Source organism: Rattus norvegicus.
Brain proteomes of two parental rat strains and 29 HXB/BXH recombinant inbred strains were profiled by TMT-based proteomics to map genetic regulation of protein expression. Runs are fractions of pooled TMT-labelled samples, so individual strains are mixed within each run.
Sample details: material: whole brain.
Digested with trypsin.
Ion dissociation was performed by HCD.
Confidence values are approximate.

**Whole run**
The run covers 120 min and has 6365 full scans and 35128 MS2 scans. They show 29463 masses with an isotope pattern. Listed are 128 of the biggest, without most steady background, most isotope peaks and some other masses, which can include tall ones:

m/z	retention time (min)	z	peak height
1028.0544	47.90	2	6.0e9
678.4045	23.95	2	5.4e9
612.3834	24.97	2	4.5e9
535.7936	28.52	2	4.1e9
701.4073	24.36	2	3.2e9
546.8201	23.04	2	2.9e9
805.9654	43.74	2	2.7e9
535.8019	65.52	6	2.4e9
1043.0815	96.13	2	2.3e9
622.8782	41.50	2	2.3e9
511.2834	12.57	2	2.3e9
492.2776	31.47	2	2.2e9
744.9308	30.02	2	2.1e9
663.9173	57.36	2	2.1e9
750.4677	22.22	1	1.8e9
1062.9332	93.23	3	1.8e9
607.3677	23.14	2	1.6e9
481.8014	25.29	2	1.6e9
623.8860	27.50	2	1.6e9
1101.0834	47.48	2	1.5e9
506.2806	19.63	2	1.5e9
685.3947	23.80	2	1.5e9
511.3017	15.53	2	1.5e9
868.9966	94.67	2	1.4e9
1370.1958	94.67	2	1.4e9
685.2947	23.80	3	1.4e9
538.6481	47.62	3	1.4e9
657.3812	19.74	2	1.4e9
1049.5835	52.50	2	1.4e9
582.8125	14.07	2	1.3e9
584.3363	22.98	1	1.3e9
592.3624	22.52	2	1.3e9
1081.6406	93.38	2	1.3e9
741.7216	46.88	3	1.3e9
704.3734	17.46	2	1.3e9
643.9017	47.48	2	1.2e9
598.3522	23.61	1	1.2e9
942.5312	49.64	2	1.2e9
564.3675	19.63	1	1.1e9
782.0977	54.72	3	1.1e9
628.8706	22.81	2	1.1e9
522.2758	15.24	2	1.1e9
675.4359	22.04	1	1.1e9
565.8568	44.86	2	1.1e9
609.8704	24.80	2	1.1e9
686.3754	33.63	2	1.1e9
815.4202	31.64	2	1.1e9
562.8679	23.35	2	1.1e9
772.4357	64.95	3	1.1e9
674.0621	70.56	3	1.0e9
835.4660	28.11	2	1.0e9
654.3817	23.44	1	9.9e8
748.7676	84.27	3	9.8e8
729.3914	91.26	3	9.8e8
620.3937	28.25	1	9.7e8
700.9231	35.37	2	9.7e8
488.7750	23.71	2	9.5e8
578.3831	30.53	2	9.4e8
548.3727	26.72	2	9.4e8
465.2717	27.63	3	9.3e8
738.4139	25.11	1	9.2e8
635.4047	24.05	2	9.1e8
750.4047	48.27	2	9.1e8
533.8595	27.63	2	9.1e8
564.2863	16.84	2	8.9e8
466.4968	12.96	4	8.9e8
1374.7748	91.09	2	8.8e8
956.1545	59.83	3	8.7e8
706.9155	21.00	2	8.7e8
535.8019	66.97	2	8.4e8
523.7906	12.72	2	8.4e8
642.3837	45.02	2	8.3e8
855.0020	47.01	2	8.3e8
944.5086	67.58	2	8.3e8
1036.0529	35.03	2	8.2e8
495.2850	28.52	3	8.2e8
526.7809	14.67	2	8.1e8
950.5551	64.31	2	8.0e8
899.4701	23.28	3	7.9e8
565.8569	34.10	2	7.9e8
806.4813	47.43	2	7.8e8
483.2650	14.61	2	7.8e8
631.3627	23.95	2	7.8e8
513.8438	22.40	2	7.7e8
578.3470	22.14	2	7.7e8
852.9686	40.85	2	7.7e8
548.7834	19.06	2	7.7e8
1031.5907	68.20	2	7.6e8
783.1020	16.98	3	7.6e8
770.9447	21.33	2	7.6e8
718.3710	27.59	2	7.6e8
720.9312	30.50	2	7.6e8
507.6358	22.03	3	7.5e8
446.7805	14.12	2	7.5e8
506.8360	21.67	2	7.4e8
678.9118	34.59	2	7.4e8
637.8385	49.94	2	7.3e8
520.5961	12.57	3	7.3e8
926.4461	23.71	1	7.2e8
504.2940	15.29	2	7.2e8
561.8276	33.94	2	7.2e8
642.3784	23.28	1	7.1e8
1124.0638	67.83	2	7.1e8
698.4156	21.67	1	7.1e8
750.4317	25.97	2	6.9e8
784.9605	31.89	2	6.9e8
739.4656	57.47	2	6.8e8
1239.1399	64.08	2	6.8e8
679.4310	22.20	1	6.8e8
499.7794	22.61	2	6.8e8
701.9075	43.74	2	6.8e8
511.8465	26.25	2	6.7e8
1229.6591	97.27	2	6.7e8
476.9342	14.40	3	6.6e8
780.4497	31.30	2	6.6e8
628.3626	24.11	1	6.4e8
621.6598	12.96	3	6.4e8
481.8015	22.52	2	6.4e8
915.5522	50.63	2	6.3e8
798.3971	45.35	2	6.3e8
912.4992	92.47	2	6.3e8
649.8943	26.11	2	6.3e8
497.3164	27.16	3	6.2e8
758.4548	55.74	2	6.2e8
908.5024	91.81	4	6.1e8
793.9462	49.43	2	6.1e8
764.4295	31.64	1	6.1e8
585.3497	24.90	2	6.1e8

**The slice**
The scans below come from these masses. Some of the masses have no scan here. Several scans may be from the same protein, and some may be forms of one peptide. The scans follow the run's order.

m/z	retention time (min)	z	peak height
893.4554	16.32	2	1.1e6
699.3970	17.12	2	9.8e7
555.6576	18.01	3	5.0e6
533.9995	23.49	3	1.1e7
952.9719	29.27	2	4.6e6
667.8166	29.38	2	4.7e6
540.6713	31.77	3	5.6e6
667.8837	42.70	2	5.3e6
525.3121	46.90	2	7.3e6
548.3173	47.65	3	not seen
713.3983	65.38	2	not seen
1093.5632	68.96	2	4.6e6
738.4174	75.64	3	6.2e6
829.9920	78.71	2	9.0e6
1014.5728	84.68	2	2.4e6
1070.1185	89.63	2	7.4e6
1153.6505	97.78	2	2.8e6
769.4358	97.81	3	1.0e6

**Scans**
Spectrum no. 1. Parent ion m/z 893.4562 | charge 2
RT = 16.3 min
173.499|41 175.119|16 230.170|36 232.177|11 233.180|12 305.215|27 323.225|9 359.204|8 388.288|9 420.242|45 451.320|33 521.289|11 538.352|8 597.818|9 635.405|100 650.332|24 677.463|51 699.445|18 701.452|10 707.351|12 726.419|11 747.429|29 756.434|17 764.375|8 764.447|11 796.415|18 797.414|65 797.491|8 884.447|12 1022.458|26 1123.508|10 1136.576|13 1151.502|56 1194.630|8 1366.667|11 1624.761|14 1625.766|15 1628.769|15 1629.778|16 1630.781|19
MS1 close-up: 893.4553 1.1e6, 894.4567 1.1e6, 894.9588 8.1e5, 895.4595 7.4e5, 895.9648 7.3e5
Possible peptides: {"(+304.21)-DTEGGEEEPSK(+304.21)": "99%"}
Protein: Transmembrane protein 94 (Tmem94, A0A8I6AA40)
Fragment ions: 305.215 = whole tag; 420.242 = b1; 451.320 = y1; 521.289 = b2; 538.352 = y2; 635.405 = y3; 650.332 = b3; 707.351 = b4; 764.375 = b5; 764.447 = y4; 884.447 = prec-18^2+; 1022.458 = b7; 1123.508 = a8; 1136.576 = y8; 1151.502 = b8; 1366.667 = y10

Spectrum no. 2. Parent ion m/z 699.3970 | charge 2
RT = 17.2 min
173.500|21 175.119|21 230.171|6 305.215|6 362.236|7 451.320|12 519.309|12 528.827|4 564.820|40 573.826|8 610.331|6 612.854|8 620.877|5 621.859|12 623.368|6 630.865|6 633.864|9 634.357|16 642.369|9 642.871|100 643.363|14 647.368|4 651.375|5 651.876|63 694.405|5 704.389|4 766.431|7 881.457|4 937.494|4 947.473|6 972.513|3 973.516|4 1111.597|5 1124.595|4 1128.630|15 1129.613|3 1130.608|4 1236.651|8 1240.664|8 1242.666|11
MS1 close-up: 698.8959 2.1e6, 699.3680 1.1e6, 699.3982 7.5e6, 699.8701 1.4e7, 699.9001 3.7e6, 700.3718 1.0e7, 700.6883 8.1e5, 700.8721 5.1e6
Possible peptides: {"(+304.21)-GVGGEAGDK(+304.21)": "90%"}
Protein: C2 calcium-dependent domain containing 4C (C2cd4c, A0ABK0LDH7)
Fragment ions: 305.215 = whole tag; 362.236 = b1; 451.320 = y1; 623.368 = y3; 694.405 = y4; 704.389 = b5; 937.494 = y7; 947.473 = b8

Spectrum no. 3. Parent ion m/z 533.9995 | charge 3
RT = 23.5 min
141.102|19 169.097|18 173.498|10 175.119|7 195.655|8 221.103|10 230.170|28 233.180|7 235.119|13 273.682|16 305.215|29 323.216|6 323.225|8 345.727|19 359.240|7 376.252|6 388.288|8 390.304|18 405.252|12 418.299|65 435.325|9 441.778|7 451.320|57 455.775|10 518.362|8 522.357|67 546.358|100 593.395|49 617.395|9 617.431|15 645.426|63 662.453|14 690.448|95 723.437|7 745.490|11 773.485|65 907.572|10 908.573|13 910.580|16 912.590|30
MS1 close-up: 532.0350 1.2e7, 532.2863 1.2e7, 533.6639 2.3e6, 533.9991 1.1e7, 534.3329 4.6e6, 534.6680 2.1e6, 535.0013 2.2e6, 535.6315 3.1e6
Possible peptides: {"(+304.21)-IQVQHPAAK(+304.21)": "99%"}
Protein: T-complex protein 1 subunit gamma (Cct3, Q6P502)
Fragment ions: 141.102 = internal-PA-28; 169.097 = internal-PA; 235.119 = internal-HP; 305.215 = whole tag; 345.727 = y4^2+; 390.304 = a1; 418.299 = b1; 451.320 = y1; 455.775 = b5^2+; 518.362 = a2; 522.357 = y2; 546.358 = b2; 593.395 = y3; 617.431 = a3; 645.426 = b3; 690.448 = y4; 745.490 = a4; 773.485 = b4

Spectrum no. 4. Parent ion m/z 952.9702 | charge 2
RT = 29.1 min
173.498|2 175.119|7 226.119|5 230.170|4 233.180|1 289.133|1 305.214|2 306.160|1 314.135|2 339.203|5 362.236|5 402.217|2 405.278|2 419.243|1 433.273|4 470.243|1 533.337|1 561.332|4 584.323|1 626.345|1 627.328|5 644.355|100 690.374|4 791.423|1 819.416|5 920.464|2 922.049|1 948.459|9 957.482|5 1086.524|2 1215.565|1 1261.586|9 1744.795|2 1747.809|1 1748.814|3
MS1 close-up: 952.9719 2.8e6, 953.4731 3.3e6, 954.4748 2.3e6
Possible peptides: {"(+304.21)-GAQEEEPTDPQLMR": "99%"}
Protein: Pre-B-cell leukemia transcription factor 1 (Pbx1, A0A8I5ZR45)
Fragment ions: 175.119 = y1; 226.119 = internal-PQ; 289.133 = y2-17; 305.214 = whole tag; 306.160 = y2; 314.135 = internal-PTD; 339.203 = internal-PQL; 362.236 = b1; 402.217 = y3-17; 405.278 = a2; 419.243 = y3; 433.273 = b2; 470.243 = y8-18^2+; 533.337 = a3; 561.332 = b3; 627.328 = y5-17; 644.355 = y5; 690.374 = b4; 791.423 = a5; 819.416 = b5; 920.464 = a6; 948.459 = b6; 957.482 = y8; 1086.524 = y9; 1215.565 = y10; 1261.586 = b9

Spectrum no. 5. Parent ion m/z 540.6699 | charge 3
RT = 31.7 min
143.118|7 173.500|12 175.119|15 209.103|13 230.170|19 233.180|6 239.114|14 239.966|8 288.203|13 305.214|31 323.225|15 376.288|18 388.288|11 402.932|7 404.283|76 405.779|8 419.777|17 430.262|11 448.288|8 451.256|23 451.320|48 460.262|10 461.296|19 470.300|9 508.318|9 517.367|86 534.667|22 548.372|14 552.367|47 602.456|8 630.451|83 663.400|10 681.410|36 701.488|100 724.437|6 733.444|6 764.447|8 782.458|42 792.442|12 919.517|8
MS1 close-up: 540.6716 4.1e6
Possible peptides: {"(+304.21)-VIIAHTETK(+304.21)": "99%"}
Protein: Disco-interacting protein 2 homolog A (Dip2a, F1LZ43)
Fragment ions: 209.103 = internal-AH; 239.114 = internal-HT; 305.214 = whole tag; 376.288 = a1; 404.283 = b1; 419.777 = b5^2+; 451.256 = y5-18^2+; 451.320 = y1; 460.262 = y5^2+; 461.296 = b6-18^2+; 470.300 = b6^2+; 517.367 = b2; 534.667 = prec-18^3+; 552.367 = y2; 602.456 = a3; 630.451 = b3; 663.400 = y3-18; 681.410 = y3; 701.488 = b4; 764.447 = y4-18; 782.458 = y4; 919.517 = y5

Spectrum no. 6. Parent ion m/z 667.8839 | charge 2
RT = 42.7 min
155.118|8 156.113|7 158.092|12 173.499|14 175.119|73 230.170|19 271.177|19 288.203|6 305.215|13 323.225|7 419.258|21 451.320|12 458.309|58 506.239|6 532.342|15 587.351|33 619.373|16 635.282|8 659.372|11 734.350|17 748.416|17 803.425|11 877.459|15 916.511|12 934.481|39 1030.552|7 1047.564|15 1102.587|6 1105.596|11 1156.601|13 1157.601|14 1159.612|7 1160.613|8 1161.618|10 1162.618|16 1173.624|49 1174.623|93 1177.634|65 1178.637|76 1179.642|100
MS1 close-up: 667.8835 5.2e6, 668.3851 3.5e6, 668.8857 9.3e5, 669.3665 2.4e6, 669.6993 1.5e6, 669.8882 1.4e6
Possible peptides: {"(+304.21)-NLSEEGLLR": "99%"}
Protein: General transcription factor 3C polypeptide 1 (Gtf3c1, Q63505)
Fragment ions: 158.092 = y1-17; 175.119 = y1; 271.177 = y2-17; 288.203 = y2; 305.215 = whole tag; 419.258 = b1; 458.309 = y4; 532.342 = b2; 587.351 = y5; 619.373 = b3; 659.372 = prec-17^2+; 748.416 = b4; 803.425 = y7; 877.459 = b5; 916.511 = y8; 934.481 = b6; 1047.564 = b7

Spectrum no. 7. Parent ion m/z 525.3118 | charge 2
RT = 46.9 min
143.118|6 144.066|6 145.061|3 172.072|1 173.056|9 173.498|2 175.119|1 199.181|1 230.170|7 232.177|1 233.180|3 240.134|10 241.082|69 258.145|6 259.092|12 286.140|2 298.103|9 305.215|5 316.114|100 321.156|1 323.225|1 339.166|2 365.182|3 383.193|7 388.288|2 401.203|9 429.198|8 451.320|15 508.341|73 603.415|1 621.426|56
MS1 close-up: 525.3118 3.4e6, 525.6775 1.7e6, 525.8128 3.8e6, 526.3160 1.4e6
Possible peptides: {"(+42.01)-TDGILGK(+304.21)": "50%", "(+42.01)-TDGIIGK(+304.21)": "50%"}
The I/L forms fit the peaks equally well.
Protein: Arfaptin-2 (Arfip2, Q6AY65)
Fragment ions under the best match: 144.066 = b1; 145.061 = internal-DG-28; 173.056 = internal-DG; 241.082 = b2-18; 259.092 = b2; 286.140 = internal-DGI; 298.103 = b3-18; 305.215 = whole tag; 316.114 = b3; 401.203 = a4; 429.198 = b4; 451.320 = y1; 508.341 = y2; 603.415 = y3-18; 621.426 = y3

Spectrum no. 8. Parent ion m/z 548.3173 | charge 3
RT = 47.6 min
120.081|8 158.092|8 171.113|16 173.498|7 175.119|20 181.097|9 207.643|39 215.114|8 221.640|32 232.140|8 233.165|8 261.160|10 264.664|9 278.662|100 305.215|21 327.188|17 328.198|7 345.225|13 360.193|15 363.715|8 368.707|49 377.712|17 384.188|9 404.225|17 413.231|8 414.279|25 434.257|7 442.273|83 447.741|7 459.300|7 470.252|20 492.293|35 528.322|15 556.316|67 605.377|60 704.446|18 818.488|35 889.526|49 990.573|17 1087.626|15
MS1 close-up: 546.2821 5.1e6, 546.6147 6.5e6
Possible peptides: {"(+304.21)-HNPTANVLFLGR": "99%"}
Protein: Leukocyte elastase inhibitor A (Serpinb1a, Q4G075)
Fragment ions: 120.081 = Imm-F; 158.092 = y1-17; 171.113 = internal-LG; 175.119 = y1; 215.114 = y2-17; 221.640 = b1^2+; 232.140 = y2; 233.165 = internal-LF-28; 261.160 = internal-LF; 278.662 = b2^2+; 305.215 = whole tag; 327.188 = b3^2+; 328.198 = y3-17; 345.225 = y3; 368.707 = b4-18^2+; 377.712 = b4^2+; 384.188 = internal-NPTA; 404.225 = b5-18^2+; 413.231 = b5^2+; 414.279 = a1; 442.273 = b1; 470.252 = b6^2+; 492.293 = y4; 528.322 = a2; 556.316 = b2; 605.377 = y5; 704.446 = y6; 818.488 = y7; 889.526 = y8; 990.573 = y9; 1087.626 = y10

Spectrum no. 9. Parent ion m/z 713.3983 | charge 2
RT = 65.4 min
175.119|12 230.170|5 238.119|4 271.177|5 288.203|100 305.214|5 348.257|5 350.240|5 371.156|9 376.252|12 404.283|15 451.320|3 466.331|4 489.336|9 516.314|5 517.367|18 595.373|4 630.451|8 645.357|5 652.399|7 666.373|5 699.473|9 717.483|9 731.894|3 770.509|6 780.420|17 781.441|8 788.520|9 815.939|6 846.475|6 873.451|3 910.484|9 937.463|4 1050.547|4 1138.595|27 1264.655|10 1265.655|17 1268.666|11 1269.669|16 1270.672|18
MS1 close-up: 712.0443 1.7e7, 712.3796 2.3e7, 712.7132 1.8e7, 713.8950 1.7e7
Possible peptides: {"(+304.21)-ALYEELDLR": "99%"}
Protein: Farnesyl pyrophosphate synthase (Fdps, P05369)
Fragment ions: 175.119 = y1; 271.177 = y2-17; 288.203 = y2; 305.214 = whole tag; 348.257 = a1; 376.252 = b1; 489.336 = b2; 516.314 = y4; 645.357 = y5; 652.399 = b3; 781.441 = b4; 910.484 = b5; 937.463 = y7; 1050.547 = y8; 1138.595 = b7

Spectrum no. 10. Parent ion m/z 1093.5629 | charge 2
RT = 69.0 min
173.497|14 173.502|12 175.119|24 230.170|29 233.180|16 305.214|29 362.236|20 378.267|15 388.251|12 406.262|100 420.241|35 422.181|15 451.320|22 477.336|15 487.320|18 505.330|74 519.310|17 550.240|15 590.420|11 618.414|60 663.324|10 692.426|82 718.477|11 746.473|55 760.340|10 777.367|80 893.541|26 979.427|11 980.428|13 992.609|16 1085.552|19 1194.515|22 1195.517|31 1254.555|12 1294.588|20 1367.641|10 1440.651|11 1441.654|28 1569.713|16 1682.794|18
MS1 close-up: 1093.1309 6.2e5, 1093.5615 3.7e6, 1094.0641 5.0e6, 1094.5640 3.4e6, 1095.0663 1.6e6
Possible peptides: {"(+304.21)-TVLQFVSQSDNIQSC(+57.02)R": "99%"}
Protein: RIKEN cDNA D430041D05 gene like (G2, A0A8I6GJS5)
Fragment ions: 175.119 = y1; 305.214 = whole tag; 378.267 = a1; 406.262 = b1; 422.181 = y3; 477.336 = a2; 487.320 = b2-18; 505.330 = b2; 550.240 = y4; 590.420 = a3; 618.414 = b3; 663.324 = y5; 718.477 = a4; 746.473 = b4; 760.340 = y6-17; 777.367 = y6; 893.541 = b5; 979.427 = y8; 980.428 = y8 iso1; 992.609 = b6; 1194.515 = y10; 1195.517 = y10 iso1; 1440.651 = y12

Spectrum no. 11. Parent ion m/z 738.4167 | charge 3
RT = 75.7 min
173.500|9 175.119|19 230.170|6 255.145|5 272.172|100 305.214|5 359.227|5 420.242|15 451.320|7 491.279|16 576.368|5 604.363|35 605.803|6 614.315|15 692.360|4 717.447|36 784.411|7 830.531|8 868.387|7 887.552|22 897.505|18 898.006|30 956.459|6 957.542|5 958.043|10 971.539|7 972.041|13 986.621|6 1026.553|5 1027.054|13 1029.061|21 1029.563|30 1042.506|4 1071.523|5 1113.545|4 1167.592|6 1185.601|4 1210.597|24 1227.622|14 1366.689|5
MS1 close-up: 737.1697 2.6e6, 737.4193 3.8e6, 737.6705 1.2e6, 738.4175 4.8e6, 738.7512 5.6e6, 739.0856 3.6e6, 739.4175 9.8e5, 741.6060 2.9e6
Possible peptides: {"(+304.21)-DALLLGVPAGSNPFREPR": "99%"}
Protein: Guanine nucleotide-binding protein subunit gamma (Gng10, Q3KRE3)
Fragment ions: 175.119 = y1; 255.145 = y2-17; 272.172 = y2; 305.214 = whole tag; 420.242 = b1; 491.279 = b2; 576.368 = a3; 604.363 = b3; 605.803 = y11-17^2+; 614.315 = y11^2+; 692.360 = y13^2+; 717.447 = b4; 784.411 = y6-17; 830.531 = b5; 887.552 = b6; 897.505 = y17^2+; 898.006 = b15-18^2+; 971.539 = b16^2+; 972.041 = b16^2+ iso1; 986.621 = b7; 1042.506 = y9-17; 1113.545 = y10-17; 1210.597 = y11-17; 1227.622 = y11; 1366.689 = y13-17

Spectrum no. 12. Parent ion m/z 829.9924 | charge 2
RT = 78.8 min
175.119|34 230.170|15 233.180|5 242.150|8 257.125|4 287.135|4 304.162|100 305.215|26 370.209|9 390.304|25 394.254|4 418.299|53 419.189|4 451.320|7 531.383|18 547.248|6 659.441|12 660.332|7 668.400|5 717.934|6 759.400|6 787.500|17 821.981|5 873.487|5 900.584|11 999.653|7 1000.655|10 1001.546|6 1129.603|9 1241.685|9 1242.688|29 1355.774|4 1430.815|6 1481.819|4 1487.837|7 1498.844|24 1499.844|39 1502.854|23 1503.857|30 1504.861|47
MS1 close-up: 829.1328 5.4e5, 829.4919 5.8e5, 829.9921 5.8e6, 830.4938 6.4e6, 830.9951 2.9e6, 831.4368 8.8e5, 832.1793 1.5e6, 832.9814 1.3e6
Possible peptides: {"(+304.21)-ILQQIVLQDER": "99%"}
Protein: Dishevelled associated activator of morphogenesis 2 (Daam2, A0A0G2K988)
Fragment ions: 175.119 = y1; 242.150 = internal-LQ; 257.125 = internal-QQ; 287.135 = y2-17; 304.162 = y2; 305.215 = whole tag; 370.209 = internal-LQQ; 390.304 = a1; 418.299 = b1; 419.189 = y3; 531.383 = b2; 547.248 = y4; 659.441 = b3; 660.332 = y5; 759.400 = y6; 787.500 = b4; 900.584 = b5; 999.653 = b6; 1241.685 = y10

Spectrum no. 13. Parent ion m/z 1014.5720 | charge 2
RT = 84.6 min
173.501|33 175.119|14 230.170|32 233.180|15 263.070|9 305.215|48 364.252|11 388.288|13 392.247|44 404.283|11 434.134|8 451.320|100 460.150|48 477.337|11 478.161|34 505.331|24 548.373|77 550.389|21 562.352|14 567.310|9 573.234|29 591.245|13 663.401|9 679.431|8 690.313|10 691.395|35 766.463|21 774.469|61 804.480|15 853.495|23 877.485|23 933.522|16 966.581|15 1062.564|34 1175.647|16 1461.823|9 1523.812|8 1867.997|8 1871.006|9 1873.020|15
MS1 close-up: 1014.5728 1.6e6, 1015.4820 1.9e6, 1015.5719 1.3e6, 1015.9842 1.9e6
Possible peptides: {"(+304.21)-SIGELEELSSEVK(+304.21)": "99%"}
Protein: Crystallin beta-gamma domain containing 3 (Crybg3, M0RDY6)
Fragment ions: 305.215 = whole tag; 364.252 = a1; 392.247 = b1; 451.320 = y1; 477.337 = a2; 505.331 = b2; 550.389 = y2; 562.352 = b3; 663.401 = a4; 679.431 = y3; 691.395 = b4; 766.463 = y4; 804.480 = b5; 853.495 = y5; 933.522 = b6; 966.581 = y6; 1062.564 = b7; 1175.647 = b8; 1523.812 = y11

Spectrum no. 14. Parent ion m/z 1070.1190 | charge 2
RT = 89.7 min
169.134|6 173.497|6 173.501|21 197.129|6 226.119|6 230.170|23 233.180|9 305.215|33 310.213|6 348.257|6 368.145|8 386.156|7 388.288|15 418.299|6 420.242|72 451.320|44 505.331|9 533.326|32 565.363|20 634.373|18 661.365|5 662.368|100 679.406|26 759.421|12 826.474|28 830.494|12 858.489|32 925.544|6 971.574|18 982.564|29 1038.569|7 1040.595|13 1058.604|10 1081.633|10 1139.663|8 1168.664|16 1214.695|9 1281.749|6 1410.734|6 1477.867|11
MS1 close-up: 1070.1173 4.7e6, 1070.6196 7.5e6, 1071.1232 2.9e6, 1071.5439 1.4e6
Possible peptides: {"(+304.21)-DLEPVLSVGVFNNK(+304.21)": "99%"}
Protein: Torsin (Tor1b, A6JU10)
Fragment ions: 169.134 = internal-PV-28; 197.129 = internal-PV; 305.215 = whole tag; 310.213 = internal-PVL; 420.242 = b1; 451.320 = y1; 505.331 = a2; 533.326 = b2; 565.363 = y2; 634.373 = a3; 662.368 = b3; 679.406 = y3; 759.421 = b4; 826.474 = y4; 830.494 = a5; 858.489 = b5; 925.544 = y5; 971.574 = b6; 982.564 = y6; 1040.595 = b7-18; 1058.604 = b7; 1081.633 = y7; 1139.663 = b8-18; 1168.664 = y8; 1214.695 = b9; 1281.749 = y9; 1477.867 = y11

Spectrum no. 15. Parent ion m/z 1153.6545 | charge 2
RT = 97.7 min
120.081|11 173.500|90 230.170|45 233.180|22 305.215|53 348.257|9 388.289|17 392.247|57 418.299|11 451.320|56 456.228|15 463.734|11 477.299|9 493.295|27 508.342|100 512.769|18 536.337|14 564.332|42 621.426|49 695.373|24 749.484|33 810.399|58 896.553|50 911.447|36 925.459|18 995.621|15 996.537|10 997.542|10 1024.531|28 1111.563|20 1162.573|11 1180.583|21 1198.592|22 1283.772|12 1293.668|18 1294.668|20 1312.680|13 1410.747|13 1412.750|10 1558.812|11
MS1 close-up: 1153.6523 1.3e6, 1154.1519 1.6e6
Possible peptides: {"(+304.21)-STAMDTLSSLVFQLGK(+304.21)": "99%"}
Protein: Serine/threonine-protein kinase mTOR (Mtor, P42346)
Fragment ions: 120.081 = Imm-F; 305.215 = whole tag; 392.247 = b1; 451.320 = y1; 493.295 = b2; 508.342 = y2; 536.337 = a3; 564.332 = b3; 621.426 = y3; 695.373 = b4; 749.484 = y4; 810.399 = b5; 896.553 = y5; 911.447 = b6; 995.621 = y6; 996.537 = a7; 997.542 = a7 iso1; 1024.531 = b7; 1111.563 = b8; 1180.583 = b9-18; 1198.592 = b9; 1293.668 = b10-18; 1294.668 = b10-18 iso1; 1410.747 = b11

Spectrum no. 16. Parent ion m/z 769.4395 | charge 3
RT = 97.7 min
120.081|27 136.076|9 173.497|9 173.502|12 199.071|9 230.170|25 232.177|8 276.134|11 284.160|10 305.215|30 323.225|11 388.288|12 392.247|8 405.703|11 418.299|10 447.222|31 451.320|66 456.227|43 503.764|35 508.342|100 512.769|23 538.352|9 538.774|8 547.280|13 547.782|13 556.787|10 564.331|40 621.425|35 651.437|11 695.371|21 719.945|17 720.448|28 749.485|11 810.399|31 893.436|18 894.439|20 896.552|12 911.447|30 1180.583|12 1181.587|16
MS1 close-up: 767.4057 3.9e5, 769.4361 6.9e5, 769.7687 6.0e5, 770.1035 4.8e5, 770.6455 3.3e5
Same neutral mass as scan 15, in a different charge state and at about the same time. The peaks in common include scan 15's b4, b5, b6, y1, y2, y3, y4 and y5.
Possible peptides: {"(+304.21)-STAMDTLSSLVFQLGK(+304.21)": "99%"}
Protein: Serine/threonine-protein kinase mTOR (Mtor, P42346)
Fragment ions: 120.081 = Imm-F; 276.134 = internal-FQ; 305.215 = whole tag; 392.247 = b1; 451.320 = y1; 508.342 = y2; 564.331 = b3; 621.425 = y3; 695.371 = b4; 749.485 = y4; 810.399 = b5; 893.436 = b6-18; 894.439 = b6-18 iso1; 896.552 = y5; 911.447 = b6; 1180.583 = b9-18; 1181.587 = b9-18 iso1

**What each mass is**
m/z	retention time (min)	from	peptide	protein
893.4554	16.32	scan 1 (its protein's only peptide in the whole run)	(+304.21)-DTEGGEEEPSK(+304.21)	Tmem94 (rests on one peptide)
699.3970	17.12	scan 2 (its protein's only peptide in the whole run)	(+304.21)-GVGGEAGDK(+304.21)	C2cd4c (rests on one peptide)
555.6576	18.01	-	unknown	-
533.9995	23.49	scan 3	(+304.21)-IQVQHPAAK(+304.21)	Cct3
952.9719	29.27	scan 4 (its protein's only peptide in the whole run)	(+304.21)-GAQEEEPTDPQLMR	Pbx1 (rests on one peptide)
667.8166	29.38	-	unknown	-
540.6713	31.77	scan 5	(+304.21)-VIIAHTETK(+304.21)	Dip2a
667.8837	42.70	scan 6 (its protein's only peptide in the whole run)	(+304.21)-NLSEEGLLR	Gtf3c1 (rests on one peptide)
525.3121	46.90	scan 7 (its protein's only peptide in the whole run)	(+42.01)-TDGILGK(+304.21) (I or L uncertain)	Arfip2 (rests on one peptide)
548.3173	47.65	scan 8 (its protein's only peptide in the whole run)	(+304.21)-HNPTANVLFLGR	Serpinb1a (rests on one peptide)
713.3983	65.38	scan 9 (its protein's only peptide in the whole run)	(+304.21)-ALYEELDLR	Fdps (rests on one peptide)
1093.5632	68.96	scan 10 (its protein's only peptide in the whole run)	(+304.21)-TVLQFVSQSDNIQSC(+57.02)R	RIKEN cDNA D430041D05 gene like (A0A8I6GJS5) (rests on one peptide)
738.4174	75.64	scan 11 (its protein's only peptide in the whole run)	(+304.21)-DALLLGVPAGSNPFREPR	Gng10 (rests on one peptide)
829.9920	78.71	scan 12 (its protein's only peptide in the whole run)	(+304.21)-ILQQIVLQDER	Daam2 (rests on one peptide)
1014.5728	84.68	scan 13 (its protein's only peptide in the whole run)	(+304.21)-SIGELEELSSEVK(+304.21)	Crybg3 (rests on one peptide)
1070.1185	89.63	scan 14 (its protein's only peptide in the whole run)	(+304.21)-DLEPVLSVGVFNNK(+304.21)	Tor1b (rests on one peptide)
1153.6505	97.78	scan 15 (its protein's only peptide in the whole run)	(+304.21)-STAMDTLSSLVFQLGK(+304.21)	Mtor (rests on one peptide)
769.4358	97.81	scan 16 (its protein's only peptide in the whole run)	(+304.21)-STAMDTLSSLVFQLGK(+304.21)	Mtor (rests on one peptide)